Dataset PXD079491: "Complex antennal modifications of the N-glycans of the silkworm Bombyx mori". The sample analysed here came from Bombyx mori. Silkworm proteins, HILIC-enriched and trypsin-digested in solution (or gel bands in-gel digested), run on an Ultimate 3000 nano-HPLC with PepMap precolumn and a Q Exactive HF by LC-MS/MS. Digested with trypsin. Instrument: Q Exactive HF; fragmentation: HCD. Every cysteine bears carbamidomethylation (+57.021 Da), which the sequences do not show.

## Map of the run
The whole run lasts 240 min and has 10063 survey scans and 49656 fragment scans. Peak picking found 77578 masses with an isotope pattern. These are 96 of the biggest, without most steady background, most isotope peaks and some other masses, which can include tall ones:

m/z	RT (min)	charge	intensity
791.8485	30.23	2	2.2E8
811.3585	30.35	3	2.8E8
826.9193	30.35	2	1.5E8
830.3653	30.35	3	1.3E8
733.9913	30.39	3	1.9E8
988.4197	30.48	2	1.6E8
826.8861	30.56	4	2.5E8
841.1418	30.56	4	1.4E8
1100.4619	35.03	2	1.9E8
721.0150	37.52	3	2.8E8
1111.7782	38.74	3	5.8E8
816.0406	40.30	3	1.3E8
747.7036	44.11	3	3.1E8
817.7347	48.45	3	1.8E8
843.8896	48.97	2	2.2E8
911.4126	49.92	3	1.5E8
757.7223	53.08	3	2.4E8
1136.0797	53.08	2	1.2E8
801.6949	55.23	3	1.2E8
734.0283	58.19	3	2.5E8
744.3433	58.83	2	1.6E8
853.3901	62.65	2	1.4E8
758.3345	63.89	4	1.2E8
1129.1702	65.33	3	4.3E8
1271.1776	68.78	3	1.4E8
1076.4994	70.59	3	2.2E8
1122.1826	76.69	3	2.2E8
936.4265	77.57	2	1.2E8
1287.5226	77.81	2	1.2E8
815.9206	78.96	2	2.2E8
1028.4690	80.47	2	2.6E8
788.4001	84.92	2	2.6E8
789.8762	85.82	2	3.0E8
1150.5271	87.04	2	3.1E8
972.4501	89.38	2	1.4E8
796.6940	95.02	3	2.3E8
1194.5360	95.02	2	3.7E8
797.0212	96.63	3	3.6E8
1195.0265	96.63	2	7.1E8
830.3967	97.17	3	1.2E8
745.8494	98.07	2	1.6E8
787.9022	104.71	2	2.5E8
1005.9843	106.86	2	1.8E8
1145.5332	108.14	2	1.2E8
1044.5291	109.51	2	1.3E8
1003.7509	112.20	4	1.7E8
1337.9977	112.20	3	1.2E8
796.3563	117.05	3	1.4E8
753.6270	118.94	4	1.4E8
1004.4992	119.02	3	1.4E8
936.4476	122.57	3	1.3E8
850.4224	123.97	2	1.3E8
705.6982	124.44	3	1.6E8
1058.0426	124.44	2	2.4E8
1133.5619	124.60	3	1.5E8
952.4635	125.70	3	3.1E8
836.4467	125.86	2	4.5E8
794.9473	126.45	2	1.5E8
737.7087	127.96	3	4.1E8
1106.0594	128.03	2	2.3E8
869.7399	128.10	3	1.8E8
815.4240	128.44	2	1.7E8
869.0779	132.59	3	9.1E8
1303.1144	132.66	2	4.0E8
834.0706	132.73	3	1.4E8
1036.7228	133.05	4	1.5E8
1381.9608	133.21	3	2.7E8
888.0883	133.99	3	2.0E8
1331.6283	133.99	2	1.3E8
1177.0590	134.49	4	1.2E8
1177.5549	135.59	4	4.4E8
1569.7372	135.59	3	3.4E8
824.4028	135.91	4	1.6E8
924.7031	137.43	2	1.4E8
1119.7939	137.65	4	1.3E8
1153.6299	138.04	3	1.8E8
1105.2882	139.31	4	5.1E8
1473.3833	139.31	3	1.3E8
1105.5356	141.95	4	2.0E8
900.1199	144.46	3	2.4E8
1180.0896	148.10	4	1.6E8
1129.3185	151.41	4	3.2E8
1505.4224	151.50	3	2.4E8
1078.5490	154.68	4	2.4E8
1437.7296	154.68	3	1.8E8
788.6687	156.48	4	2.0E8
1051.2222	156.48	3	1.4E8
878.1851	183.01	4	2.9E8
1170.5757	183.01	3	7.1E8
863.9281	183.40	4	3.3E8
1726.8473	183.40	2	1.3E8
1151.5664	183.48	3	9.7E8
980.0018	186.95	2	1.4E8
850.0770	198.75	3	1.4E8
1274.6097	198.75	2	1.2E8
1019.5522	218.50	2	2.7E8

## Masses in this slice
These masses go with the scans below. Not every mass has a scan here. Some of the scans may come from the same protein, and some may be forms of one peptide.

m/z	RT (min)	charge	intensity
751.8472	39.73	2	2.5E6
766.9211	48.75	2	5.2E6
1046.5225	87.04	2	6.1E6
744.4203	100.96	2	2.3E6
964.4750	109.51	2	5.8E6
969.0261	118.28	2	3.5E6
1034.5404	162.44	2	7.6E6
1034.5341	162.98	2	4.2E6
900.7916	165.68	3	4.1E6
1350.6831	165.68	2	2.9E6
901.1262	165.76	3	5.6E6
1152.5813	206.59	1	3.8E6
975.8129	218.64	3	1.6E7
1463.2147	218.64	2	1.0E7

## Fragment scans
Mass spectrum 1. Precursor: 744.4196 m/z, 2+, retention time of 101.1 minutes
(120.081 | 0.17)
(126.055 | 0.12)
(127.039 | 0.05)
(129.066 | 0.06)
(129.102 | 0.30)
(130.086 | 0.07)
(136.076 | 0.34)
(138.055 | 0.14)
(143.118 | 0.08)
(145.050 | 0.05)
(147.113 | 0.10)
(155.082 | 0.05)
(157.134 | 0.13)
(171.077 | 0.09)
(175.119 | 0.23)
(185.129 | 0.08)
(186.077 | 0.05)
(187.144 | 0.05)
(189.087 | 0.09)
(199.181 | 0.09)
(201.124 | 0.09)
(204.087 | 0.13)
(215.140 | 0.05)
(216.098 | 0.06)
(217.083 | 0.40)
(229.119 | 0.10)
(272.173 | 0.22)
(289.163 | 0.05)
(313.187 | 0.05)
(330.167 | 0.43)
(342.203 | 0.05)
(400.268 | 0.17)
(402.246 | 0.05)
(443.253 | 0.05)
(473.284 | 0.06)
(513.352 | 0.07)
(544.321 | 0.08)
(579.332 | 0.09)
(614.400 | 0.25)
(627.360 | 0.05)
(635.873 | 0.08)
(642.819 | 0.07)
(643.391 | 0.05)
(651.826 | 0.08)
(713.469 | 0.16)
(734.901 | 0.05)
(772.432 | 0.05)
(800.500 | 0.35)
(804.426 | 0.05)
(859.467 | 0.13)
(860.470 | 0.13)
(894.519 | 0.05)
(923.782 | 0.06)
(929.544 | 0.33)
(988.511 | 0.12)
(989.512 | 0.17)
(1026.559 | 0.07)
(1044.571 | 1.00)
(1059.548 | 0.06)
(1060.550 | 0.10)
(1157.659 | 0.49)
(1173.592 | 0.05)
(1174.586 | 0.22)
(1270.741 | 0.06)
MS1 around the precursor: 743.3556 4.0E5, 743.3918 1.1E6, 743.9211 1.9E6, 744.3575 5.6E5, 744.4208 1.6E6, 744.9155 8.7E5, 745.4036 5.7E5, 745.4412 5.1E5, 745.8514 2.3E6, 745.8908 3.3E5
First choice: TDIIDESVTIKPR with an M+1 precursor (almost certain)
Source protein: KETTIN (Bmkettin, Q8T103)
Assigned peaks: {"175.119": "y1", "187.144": "internal TI-CO", "189.087": "a2", "201.124": "internal VT", "215.140": "internal TI", "217.083": "b2", "229.119": "internal DI", "272.173": "y2", "330.167": "b3", "342.203": "internal DII", "400.268": "y3", "443.253": "b4", "513.352": "y4", "579.332": "y10++", "614.400": "y5", "627.360": "y11-NH3++", "635.873": "y11++", "713.469": "y6", "734.901": "precursor-H2O++", "800.500": "y7", "929.544": "y8", "1026.559": "y9-H2O", "1044.571": "y9", "1157.659": "y10", "1270.741": "y11"}

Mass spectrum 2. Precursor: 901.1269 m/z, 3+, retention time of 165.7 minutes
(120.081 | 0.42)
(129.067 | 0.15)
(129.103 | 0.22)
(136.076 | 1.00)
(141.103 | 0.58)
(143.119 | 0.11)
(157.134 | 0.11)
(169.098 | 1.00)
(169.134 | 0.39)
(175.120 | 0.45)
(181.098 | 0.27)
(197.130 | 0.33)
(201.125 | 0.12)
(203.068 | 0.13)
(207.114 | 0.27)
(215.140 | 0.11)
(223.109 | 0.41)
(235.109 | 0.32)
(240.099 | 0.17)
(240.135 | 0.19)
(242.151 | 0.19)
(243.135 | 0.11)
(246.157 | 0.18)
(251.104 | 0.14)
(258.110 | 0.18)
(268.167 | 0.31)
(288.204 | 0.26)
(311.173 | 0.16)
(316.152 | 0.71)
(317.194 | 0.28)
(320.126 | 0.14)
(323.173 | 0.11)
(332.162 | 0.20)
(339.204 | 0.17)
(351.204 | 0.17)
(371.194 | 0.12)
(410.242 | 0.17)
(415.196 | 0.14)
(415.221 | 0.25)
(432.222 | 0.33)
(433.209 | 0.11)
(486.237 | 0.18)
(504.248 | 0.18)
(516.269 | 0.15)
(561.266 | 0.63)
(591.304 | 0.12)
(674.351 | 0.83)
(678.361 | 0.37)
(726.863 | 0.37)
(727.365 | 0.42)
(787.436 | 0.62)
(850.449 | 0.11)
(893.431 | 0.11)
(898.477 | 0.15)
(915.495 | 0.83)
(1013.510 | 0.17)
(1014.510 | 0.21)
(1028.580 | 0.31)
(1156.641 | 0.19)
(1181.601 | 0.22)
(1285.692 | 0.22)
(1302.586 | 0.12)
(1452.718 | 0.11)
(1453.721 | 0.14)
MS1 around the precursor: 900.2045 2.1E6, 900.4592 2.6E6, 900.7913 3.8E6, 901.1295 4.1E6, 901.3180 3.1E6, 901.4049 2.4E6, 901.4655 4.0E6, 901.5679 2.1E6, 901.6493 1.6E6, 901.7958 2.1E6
First choice: SDIVTDTQNEQAIEQIQLLEDAAR with an M+1 precursor (almost certain)
Source protein: KETTIN (Bmkettin, Q8T103)
Assigned peaks: {"175.120": "y1", "203.068": "b2", "246.157": "y2", "258.110": "internal DAA", "316.152": "b3", "317.194": "y3", "371.194": "internal IEQ", "415.196": "y4-NH3", "415.221": "b4", "432.222": "y4", "516.269": "b5", "561.266": "y5", "674.351": "y6", "787.436": "y7", "915.495": "y8", "1028.580": "y9", "1156.641": "y10", "1285.692": "y11", "1302.586": "b12"}

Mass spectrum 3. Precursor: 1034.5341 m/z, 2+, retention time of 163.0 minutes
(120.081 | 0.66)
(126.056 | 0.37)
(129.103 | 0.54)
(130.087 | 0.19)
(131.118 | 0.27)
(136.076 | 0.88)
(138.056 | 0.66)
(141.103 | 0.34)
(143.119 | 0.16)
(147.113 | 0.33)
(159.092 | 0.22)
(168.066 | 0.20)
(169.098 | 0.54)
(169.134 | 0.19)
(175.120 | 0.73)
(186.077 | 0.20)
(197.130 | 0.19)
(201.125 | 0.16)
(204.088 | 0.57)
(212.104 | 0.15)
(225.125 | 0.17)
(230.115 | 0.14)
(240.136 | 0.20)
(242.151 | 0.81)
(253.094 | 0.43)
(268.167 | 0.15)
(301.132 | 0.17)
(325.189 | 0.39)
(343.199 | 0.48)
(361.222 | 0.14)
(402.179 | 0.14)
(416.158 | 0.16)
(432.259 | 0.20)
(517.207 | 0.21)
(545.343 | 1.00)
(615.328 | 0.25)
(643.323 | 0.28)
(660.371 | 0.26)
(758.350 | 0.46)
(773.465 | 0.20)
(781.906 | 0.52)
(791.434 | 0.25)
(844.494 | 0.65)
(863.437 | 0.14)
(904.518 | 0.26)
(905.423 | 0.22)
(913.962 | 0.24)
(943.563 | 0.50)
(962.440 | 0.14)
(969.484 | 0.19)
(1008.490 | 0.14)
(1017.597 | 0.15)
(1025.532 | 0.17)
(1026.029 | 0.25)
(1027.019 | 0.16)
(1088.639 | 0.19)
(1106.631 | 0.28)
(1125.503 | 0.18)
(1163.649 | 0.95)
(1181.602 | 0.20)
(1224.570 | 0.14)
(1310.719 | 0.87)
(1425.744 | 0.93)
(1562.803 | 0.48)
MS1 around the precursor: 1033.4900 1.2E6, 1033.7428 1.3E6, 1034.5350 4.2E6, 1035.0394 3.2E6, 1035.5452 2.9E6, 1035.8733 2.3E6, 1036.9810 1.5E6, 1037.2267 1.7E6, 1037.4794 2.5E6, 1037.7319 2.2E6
First choice: IQTYHDFGYVALDIASVR (almost certain)
Source protein: KETTIN (Bmkettin, Q8T103)
Assigned peaks: {"120.081": "F immonium", "136.076": "Y immonium", "175.120": "y1", "212.104": "internal QT-H2O", "225.125": "b2-NH3", "230.115": "internal QT", "242.151": "b2", "253.094": "internal HD", "301.132": "internal YH", "325.189": "b3-H2O", "343.199": "b3", "361.222": "y3", "402.179": "internal TYH", "416.158": "internal YHD", "432.259": "y4", "517.207": "internal TYHD", "545.343": "y5", "615.328": "a5", "643.323": "b5", "660.371": "y6", "758.350": "b6", "781.906": "y14++", "844.494": "y8", "863.437": "y15++", "905.423": "b7", "913.962": "y16++", "943.563": "y9", "962.440": "b8", "969.484": "y17-NH3++", "1025.532": "precursor-H2O++", "1026.029": "precursor-NH3++", "1106.631": "y10", "1125.503": "b9", "1163.649": "y11", "1224.570": "b10", "1310.719": "y12", "1425.744": "y13", "1562.803": "y14"}

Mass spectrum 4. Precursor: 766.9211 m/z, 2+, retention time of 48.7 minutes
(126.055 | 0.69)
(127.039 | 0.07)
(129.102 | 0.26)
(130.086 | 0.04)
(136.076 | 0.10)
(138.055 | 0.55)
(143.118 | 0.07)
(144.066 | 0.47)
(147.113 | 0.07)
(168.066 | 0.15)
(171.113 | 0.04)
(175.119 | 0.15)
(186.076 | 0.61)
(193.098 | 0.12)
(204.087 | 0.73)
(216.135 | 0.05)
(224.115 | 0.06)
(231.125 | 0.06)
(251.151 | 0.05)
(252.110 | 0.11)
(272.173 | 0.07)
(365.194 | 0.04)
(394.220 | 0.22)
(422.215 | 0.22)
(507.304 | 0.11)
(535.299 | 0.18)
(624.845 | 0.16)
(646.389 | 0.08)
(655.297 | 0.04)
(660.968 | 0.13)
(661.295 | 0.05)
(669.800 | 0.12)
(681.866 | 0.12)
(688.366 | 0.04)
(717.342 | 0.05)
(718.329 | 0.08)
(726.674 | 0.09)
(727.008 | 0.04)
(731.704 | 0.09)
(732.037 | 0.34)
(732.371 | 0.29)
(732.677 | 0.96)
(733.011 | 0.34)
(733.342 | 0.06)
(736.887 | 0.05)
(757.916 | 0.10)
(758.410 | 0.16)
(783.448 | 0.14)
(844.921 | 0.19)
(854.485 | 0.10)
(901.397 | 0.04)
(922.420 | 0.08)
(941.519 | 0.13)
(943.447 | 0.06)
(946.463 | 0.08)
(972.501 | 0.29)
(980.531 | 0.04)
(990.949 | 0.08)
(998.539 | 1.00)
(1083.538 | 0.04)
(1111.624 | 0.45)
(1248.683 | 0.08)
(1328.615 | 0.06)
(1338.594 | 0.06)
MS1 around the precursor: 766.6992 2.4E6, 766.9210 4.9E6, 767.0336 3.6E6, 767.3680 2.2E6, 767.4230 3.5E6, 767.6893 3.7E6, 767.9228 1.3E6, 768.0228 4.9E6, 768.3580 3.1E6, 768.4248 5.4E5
First choice: AVNHLGSAHTSAIVR (almost certain)
Source protein: KETTIN (Bmkettin, Q8T103)
Assigned peaks: {"143.118": "a2", "171.113": "b2", "175.119": "y1", "365.194": "internal NHL", "394.220": "a4", "422.215": "b4", "507.304": "a5", "535.299": "b5", "624.845": "y12++", "646.389": "y6", "681.866": "y13++", "757.916": "precursor-H2O++", "758.410": "precursor-NH3++", "783.448": "y7", "854.485": "y8", "941.519": "y9", "980.531": "y10-H2O", "998.539": "y10", "1111.624": "y11", "1248.683": "y12"}

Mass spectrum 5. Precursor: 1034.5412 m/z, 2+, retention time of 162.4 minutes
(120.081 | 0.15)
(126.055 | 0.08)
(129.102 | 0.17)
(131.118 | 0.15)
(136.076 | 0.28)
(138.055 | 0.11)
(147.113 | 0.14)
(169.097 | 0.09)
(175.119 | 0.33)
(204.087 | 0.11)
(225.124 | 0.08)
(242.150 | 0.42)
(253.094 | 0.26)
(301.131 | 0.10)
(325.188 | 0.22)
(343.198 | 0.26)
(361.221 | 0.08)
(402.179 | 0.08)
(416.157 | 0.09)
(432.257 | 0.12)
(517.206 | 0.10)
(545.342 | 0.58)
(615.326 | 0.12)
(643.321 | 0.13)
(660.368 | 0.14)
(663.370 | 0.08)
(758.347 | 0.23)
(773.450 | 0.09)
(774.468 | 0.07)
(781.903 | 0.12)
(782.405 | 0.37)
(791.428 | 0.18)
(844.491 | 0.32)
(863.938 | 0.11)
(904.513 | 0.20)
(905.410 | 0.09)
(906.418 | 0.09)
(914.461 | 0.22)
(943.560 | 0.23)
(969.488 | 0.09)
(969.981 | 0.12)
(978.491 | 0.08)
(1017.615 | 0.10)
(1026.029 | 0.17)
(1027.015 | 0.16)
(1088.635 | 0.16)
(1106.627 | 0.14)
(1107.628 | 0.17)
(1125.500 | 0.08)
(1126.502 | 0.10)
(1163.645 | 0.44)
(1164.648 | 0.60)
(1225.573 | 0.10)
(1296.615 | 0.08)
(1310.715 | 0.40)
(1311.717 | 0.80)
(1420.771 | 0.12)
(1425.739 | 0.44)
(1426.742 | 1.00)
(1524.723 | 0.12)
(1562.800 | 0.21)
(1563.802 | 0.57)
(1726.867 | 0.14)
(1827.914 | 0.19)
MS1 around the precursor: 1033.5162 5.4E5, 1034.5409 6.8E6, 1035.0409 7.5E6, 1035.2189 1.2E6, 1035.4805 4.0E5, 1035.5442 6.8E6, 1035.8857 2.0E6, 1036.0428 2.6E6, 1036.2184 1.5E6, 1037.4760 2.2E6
The same precursor as scan 3. Recurring here: scan 3's y8, y9, y10, y11, y12, y13, y14 and y14++.
First choice: IQTYHDFGYVALDIASVR (almost certain)
Source protein: KETTIN (Bmkettin, Q8T103)
Assigned peaks: {"120.081": "F immonium", "136.076": "Y immonium", "175.119": "y1", "225.124": "b2-NH3", "242.150": "b2", "253.094": "internal HD", "301.131": "internal YH", "325.188": "b3-H2O", "343.198": "b3", "361.221": "y3", "402.179": "internal TYH", "416.157": "internal YHD", "432.257": "y4", "517.206": "internal TYHD", "545.342": "y5", "615.326": "a5", "643.321": "b5", "660.368": "y6", "758.347": "b6", "773.450": "y7", "781.903": "y14++", "844.491": "y8", "905.410": "b7", "906.418": "b7 M+1", "943.560": "y9", "1106.627": "y10", "1107.628": "y10 M+1", "1125.500": "b9", "1126.502": "b9 M+1", "1163.645": "y11", "1164.648": "y11 M+1", "1310.715": "y12", "1425.739": "y13", "1562.800": "y14"}
Likely co-fragmented peptide: QKDELIIEGNSLEDVSSSAALIQQSTTVK [z=3] - y1 147.113, y6 663.370, y7 791.428, y8 904.513, y10 1088.635, y14 1420.771

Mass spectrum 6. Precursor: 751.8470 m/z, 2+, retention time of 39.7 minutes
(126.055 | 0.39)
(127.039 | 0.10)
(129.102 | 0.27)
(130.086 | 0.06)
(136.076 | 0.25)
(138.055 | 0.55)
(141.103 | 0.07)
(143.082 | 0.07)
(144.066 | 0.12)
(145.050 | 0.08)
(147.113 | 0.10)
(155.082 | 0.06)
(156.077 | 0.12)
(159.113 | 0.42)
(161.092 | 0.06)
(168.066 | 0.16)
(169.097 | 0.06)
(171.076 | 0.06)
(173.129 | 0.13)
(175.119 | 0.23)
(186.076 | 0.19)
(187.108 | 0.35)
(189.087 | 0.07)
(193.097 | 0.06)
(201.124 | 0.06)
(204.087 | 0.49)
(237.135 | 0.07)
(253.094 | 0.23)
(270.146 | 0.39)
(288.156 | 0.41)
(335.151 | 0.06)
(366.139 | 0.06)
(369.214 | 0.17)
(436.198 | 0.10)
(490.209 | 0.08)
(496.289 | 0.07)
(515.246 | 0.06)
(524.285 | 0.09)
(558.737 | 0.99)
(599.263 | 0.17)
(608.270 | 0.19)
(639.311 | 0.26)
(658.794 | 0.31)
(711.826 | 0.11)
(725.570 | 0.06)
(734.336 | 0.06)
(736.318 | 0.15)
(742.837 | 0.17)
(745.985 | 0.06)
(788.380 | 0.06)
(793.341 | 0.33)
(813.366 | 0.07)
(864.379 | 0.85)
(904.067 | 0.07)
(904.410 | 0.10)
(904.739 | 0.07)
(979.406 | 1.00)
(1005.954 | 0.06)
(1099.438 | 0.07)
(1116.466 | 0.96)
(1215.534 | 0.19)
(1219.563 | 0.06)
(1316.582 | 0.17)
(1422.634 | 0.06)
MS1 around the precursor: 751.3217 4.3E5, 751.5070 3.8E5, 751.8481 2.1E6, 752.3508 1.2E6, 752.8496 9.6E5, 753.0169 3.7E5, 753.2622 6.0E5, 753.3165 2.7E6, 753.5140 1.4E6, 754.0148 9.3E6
First choice: SVTVHDAGHYTCR (almost certain)
Source protein: KETTIN (Bmkettin, Q8T103)
Assigned peaks: {"136.076": "Y immonium", "159.113": "a2", "169.097": "b2-H2O", "173.129": "internal VT-CO", "175.119": "y1", "187.108": "b2", "201.124": "internal VT", "237.135": "internal VH", "253.094": "internal HD", "270.146": "b3-H2O", "288.156": "b3", "335.151": "y2", "369.214": "b4-H2O", "436.198": "y3", "490.209": "y8++", "496.289": "a5", "524.285": "b5", "558.737": "y9++", "599.263": "y4", "608.270": "y10++", "639.311": "b6", "658.794": "y11++", "736.318": "y5", "742.837": "precursor-H2O++", "793.341": "y6", "864.379": "y7", "979.406": "y8", "1099.438": "y9-NH3", "1116.466": "y9", "1215.534": "y10", "1316.582": "y11"}

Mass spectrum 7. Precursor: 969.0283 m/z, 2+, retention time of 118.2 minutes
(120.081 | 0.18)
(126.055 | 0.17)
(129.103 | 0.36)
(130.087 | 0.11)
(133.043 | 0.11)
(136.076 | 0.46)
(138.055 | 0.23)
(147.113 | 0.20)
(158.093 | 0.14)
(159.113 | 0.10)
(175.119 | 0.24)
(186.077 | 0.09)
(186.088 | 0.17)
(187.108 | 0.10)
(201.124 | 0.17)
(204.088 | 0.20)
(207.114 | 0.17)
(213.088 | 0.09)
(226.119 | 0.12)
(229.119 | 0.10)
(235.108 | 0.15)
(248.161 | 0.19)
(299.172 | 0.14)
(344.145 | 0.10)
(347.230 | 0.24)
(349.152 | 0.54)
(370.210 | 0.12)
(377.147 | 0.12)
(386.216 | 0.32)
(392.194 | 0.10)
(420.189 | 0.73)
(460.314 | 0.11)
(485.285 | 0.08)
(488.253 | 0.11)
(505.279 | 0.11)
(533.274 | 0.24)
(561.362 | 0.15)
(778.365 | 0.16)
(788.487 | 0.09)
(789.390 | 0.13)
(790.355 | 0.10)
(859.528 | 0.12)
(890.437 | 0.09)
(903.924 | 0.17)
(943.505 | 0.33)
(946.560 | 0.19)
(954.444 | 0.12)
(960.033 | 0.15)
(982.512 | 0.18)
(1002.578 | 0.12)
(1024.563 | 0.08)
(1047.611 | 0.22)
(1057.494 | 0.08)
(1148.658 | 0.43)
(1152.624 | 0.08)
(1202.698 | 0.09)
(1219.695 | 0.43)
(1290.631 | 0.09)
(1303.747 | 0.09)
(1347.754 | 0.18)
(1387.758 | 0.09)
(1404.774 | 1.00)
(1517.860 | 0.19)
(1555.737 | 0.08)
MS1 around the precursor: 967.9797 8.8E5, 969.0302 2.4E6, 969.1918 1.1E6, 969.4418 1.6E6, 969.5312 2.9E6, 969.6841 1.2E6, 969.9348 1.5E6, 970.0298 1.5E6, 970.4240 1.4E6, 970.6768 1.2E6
First choice: AYNAIGQATTSANLTIVTK (almost certain)
Source protein: KETTIN (Bmkettin, Q8T103)
Assigned peaks: {"129.103": "y1-H2O", "130.087": "y1-NH3", "136.076": "Y immonium", "147.113": "y1", "158.093": "internal NA-CO", "186.088": "internal NA", "201.124": "internal VT", "207.114": "a2", "235.108": "b2", "248.161": "y2", "299.172": "internal NAI", "347.230": "y3", "349.152": "b3", "370.210": "internal AIGQ", "392.194": "a4", "420.189": "b4", "460.314": "y4", "505.279": "a5", "533.274": "b5", "561.362": "y5", "788.487": "y7", "789.390": "b8", "859.528": "y8", "890.437": "b9", "946.560": "y9", "1047.611": "y10", "1148.658": "y11", "1219.695": "y12", "1347.754": "y13", "1387.758": "y14-NH3", "1404.774": "y14", "1517.860": "y15"}

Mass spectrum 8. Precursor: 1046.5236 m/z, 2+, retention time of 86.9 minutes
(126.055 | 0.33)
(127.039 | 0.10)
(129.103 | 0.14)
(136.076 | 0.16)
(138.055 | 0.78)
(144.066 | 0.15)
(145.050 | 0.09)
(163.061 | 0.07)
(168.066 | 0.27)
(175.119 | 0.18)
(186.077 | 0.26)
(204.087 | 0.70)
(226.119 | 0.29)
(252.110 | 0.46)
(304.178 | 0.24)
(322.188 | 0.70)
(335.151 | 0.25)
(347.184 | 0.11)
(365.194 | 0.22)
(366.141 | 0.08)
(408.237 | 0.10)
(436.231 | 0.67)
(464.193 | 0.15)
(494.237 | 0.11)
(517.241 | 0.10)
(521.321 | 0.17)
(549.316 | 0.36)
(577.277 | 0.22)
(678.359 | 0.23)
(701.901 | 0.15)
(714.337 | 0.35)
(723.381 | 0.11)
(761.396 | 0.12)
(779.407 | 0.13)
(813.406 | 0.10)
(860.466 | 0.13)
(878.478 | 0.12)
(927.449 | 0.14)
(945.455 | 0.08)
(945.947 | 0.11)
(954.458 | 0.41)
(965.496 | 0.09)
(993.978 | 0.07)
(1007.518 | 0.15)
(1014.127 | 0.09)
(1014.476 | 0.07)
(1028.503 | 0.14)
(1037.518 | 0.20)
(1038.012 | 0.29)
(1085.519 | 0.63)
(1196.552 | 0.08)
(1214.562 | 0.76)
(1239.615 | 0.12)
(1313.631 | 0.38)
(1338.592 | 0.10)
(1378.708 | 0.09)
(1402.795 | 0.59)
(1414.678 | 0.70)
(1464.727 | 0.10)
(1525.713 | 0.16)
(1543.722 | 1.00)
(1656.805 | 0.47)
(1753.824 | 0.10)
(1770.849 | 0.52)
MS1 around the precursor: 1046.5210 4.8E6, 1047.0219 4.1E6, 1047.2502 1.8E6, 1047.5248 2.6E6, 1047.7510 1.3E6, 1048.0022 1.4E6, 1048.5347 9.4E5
First choice: ALHNIETVEGTNVHLECR (almost certain)
Source protein: KETTIN (Bmkettin, Q8T103)
Assigned peaks: {"175.119": "y1", "252.110": "internal HN", "304.178": "b3-H2O", "322.188": "b3", "335.151": "y2", "365.194": "internal LHN", "408.237": "a4", "436.231": "b4", "464.193": "y3", "494.237": "internal HNIE", "521.321": "a5", "549.316": "b5", "577.277": "y4", "678.359": "b6", "714.337": "y5", "761.396": "b7-H2O", "779.407": "b7", "813.406": "y6", "860.466": "b8-H2O", "878.478": "b8", "927.449": "y7", "945.455": "y16-H2O++", "945.947": "y16-NH3++", "954.458": "y16++", "1007.518": "b9", "1028.503": "y8", "1037.518": "precursor-H2O++", "1038.012": "precursor-NH3++", "1085.519": "y9", "1196.552": "y10-H2O", "1214.562": "y10", "1313.631": "y11", "1378.708": "b13", "1414.678": "y12", "1525.713": "y13-H2O", "1543.722": "y13", "1656.805": "y14", "1753.824": "y15-NH3", "1770.849": "y15"}

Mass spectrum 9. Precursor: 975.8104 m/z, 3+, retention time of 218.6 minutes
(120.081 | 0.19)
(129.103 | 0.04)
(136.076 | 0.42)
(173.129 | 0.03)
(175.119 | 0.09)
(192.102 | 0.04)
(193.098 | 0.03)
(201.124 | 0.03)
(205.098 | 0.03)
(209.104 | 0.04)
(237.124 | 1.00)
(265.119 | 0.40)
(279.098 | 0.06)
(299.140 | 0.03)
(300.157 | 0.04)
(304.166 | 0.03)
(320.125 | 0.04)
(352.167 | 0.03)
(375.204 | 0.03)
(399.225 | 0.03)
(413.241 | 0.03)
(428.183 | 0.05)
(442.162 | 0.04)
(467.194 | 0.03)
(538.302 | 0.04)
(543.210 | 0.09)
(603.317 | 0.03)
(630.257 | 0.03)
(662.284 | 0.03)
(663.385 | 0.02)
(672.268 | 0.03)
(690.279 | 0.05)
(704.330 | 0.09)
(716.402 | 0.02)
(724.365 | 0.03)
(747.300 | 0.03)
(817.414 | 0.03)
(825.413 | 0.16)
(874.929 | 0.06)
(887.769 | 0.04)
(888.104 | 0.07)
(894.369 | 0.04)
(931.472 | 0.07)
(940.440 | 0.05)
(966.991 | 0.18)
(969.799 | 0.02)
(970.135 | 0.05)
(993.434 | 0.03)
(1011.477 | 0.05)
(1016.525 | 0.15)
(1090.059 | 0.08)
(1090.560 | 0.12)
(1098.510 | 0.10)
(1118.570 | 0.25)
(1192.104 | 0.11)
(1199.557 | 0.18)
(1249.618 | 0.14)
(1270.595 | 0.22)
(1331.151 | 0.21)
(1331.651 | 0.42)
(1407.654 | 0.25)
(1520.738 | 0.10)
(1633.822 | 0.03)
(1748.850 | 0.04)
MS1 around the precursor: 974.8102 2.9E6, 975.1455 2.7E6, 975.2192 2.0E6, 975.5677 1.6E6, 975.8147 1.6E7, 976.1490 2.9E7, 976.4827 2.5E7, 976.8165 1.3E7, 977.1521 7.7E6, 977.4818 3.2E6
First choice: TYYDFGFVALDIIHATSADTGEYTVR (almost certain)
Source protein: KETTIN (Bmkettin, Q8T103)
Assigned peaks: {"120.081": "F immonium", "136.076": "Y immonium", "173.129": "internal TV-CO", "175.119": "y1", "201.124": "internal TV", "205.098": "internal FG", "209.104": "internal HA", "237.124": "a2", "265.119": "b2", "279.098": "internal YD", "300.157": "internal ALD", "304.166": "internal GFV", "320.125": "internal DFG", "352.167": "internal FGF", "375.204": "internal GFVA", "399.225": "internal VALD", "413.241": "internal ALDI", "428.183": "b3", "442.162": "internal YYD", "467.194": "internal DFGF", "538.302": "y4", "543.210": "b4", "662.284": "a5", "672.268": "b5-H2O", "690.279": "b5", "704.330": "y13++", "724.365": "y6", "747.300": "b6", "817.414": "y15++", "825.413": "y7", "874.929": "y16++", "887.769": "y24+++", "888.104": "y24+++ M+1", "894.369": "b7", "931.472": "y17++", "940.440": "y8", "966.991": "y18++", "969.799": "precursor-H2O+++", "970.135": "precursor-NH3+++", "993.434": "b8", "1011.477": "y9", "1016.525": "y19++", "1090.059": "y20++", "1090.560": "y20++ M+1", "1098.510": "y10", "1118.570": "y21++", "1192.104": "y22++", "1199.557": "y11", "1249.618": "y23++", "1270.595": "y12", "1331.151": "y24++", "1331.651": "y24++ M+1", "1407.654": "y13", "1520.738": "y14", "1633.822": "y15", "1748.850": "y16"}

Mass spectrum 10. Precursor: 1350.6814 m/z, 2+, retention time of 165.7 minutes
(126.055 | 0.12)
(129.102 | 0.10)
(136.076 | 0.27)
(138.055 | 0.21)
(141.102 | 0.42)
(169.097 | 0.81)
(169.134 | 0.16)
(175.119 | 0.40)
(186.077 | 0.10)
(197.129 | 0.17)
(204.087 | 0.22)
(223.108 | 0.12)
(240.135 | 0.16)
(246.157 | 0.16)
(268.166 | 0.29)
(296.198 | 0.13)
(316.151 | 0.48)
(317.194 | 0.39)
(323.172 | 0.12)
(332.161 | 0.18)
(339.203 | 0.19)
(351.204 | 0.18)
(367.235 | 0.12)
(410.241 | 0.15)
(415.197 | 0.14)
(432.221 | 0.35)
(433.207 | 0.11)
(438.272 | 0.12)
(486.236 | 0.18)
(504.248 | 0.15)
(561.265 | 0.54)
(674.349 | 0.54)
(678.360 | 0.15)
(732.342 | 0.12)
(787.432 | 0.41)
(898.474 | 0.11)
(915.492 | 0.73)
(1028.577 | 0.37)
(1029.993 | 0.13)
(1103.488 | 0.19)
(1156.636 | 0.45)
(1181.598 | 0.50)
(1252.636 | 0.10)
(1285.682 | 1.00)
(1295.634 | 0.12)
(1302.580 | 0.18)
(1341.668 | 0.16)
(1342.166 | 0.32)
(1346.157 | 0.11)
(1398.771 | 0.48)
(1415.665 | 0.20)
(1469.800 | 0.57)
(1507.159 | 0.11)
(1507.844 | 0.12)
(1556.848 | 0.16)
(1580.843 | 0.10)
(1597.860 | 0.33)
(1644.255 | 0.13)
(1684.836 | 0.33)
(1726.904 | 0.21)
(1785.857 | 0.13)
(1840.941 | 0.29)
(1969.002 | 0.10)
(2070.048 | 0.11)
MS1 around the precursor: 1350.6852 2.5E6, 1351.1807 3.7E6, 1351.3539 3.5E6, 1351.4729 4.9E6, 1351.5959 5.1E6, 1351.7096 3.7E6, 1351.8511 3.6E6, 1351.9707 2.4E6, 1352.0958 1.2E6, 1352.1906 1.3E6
First choice: SDIVTDTQNEQAIEQIQLLEDAAR (almost certain)
Source protein: KETTIN (Bmkettin, Q8T103)
Assigned peaks: {"175.119": "y1", "246.157": "y2", "316.151": "b3", "317.194": "y3", "415.197": "y4-NH3", "432.221": "y4", "561.265": "y5", "674.349": "y6", "732.342": "b7", "787.432": "y7", "898.474": "y8-NH3", "915.492": "y8", "1028.577": "y9", "1103.488": "b10", "1156.636": "y10", "1285.682": "y11", "1302.580": "b12", "1341.668": "precursor-H2O++", "1342.166": "precursor-NH3++", "1398.771": "y12", "1415.665": "b13", "1469.800": "y13", "1580.843": "y14-NH3", "1597.860": "y14", "1726.904": "y15", "1785.857": "b16", "1840.941": "y16", "1969.002": "y17", "2070.048": "y18"}

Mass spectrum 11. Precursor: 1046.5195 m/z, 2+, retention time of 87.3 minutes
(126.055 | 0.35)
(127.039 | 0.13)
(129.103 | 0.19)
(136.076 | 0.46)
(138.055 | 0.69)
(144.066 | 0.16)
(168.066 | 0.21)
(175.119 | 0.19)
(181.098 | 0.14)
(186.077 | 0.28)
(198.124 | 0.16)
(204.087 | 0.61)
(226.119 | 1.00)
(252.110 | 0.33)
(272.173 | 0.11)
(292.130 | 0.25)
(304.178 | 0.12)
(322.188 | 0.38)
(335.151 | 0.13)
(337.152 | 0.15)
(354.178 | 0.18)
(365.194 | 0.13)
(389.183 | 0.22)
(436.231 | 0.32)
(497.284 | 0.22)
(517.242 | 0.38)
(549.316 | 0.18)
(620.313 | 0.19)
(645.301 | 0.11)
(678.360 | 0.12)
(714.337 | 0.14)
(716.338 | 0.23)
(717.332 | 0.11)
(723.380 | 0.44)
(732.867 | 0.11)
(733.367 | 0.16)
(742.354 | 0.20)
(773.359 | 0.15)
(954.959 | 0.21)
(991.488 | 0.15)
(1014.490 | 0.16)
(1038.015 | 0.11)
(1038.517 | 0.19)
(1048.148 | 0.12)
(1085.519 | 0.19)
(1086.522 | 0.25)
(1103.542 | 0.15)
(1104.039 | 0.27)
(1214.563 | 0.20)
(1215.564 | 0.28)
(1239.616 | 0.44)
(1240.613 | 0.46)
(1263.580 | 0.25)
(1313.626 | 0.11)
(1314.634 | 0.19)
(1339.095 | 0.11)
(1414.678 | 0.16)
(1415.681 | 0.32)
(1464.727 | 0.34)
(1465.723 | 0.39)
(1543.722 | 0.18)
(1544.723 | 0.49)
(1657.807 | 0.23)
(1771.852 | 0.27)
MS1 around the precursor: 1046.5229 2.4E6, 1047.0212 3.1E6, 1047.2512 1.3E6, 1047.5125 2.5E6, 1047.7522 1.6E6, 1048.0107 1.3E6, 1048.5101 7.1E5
The same precursor as scan 8 and at about the same time. Recurring here: that scan's y1, y2, y5, y9, y10, y11, y12 and y13.
First choice: ALHNIETVEGTNVHLECR (almost certain)
Source protein: KETTIN (Bmkettin, Q8T103)
Assigned peaks: {"175.119": "y1", "304.178": "b3-H2O", "322.188": "b3", "335.151": "y2", "436.231": "b4", "549.316": "b5", "678.360": "b6", "714.337": "y5", "1038.015": "precursor-NH3++", "1038.517": "precursor-NH3++ M+1", "1085.519": "y9", "1086.522": "y9 M+1", "1214.563": "y10", "1215.564": "y10 M+1", "1313.626": "y11", "1414.678": "y12", "1543.722": "y13"}

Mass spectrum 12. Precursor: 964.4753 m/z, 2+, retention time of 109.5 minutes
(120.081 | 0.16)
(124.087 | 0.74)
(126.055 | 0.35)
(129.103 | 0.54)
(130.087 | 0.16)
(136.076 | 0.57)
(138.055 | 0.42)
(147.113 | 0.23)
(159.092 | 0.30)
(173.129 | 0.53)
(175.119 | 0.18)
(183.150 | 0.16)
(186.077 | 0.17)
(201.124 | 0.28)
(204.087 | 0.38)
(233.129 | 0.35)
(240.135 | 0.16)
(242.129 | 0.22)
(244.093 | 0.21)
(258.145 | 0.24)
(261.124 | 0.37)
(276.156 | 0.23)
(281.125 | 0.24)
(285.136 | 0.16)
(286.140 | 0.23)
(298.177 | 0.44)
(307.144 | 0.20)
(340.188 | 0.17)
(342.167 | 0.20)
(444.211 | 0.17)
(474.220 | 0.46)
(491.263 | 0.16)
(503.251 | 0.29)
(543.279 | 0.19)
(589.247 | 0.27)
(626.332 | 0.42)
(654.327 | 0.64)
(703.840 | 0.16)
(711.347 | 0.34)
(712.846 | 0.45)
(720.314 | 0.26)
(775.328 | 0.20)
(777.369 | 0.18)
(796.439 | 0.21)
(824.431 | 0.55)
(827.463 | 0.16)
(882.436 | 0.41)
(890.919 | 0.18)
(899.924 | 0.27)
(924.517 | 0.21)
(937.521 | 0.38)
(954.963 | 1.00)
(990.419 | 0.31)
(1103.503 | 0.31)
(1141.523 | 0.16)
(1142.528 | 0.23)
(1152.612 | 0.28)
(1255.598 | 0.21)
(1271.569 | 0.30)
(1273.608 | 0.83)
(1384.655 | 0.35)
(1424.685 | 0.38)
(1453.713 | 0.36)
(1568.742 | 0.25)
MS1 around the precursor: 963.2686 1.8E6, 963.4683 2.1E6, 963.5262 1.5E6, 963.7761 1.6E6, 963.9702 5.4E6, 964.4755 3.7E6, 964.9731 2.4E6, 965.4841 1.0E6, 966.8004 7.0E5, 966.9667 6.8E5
First choice: SIENVIEGQHVHFECK with an M+2 precursor (more likely than not)
Source protein: KETTIN (Bmkettin, Q8T103), if the peptide is right
Assigned peaks: {"120.081": "F immonium", "129.103": "y1-H2O", "130.087": "y1-NH3", "147.113": "y1", "173.129": "a2", "201.124": "b2", "307.144": "y2", "444.211": "b4", "543.279": "b5", "720.314": "y5", "1141.523": "y9", "1142.528": "y9 M+1"}

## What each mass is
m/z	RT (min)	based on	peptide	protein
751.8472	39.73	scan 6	SVTVHDAGHYTCR	Bmkettin
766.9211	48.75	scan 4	AVNHLGSAHTSAIVR	Bmkettin
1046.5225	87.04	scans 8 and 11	ALHNIETVEGTNVHLECR	Bmkettin
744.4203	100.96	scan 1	TDIIDESVTIKPR with an M+1 precursor	Bmkettin
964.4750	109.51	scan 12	SIENVIEGQHVHFECK with an M+2 precursor (uncertain)	Bmkettin, if the peptide is right
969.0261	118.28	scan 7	AYNAIGQATTSANLTIVTK	Bmkettin
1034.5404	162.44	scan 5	IQTYHDFGYVALDIASVR	Bmkettin
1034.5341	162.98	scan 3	IQTYHDFGYVALDIASVR	Bmkettin
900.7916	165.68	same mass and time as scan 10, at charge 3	SDIVTDTQNEQAIEQIQLLEDAAR	Bmkettin
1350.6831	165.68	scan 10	SDIVTDTQNEQAIEQIQLLEDAAR	Bmkettin
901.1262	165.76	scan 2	SDIVTDTQNEQAIEQIQLLEDAAR with an M+1 precursor	Bmkettin
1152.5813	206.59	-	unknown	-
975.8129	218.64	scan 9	TYYDFGFVALDIIHATSADTGEYTVR	Bmkettin
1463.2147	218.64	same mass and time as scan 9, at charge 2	TYYDFGFVALDIIHATSADTGEYTVR	Bmkettin

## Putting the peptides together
- Scans 1, 2, 3, 4, 5, 6, 7, 8, 9, 10 and 11: 8 peptides of KETTIN (Bmkettin, Q8T103). These scans cover residues 974-1005, 1093-1110, 1229-1269, 1274-1297, 1317-1334 and 1434-1446 of its 4816 residues. Scan 12 may belong here too.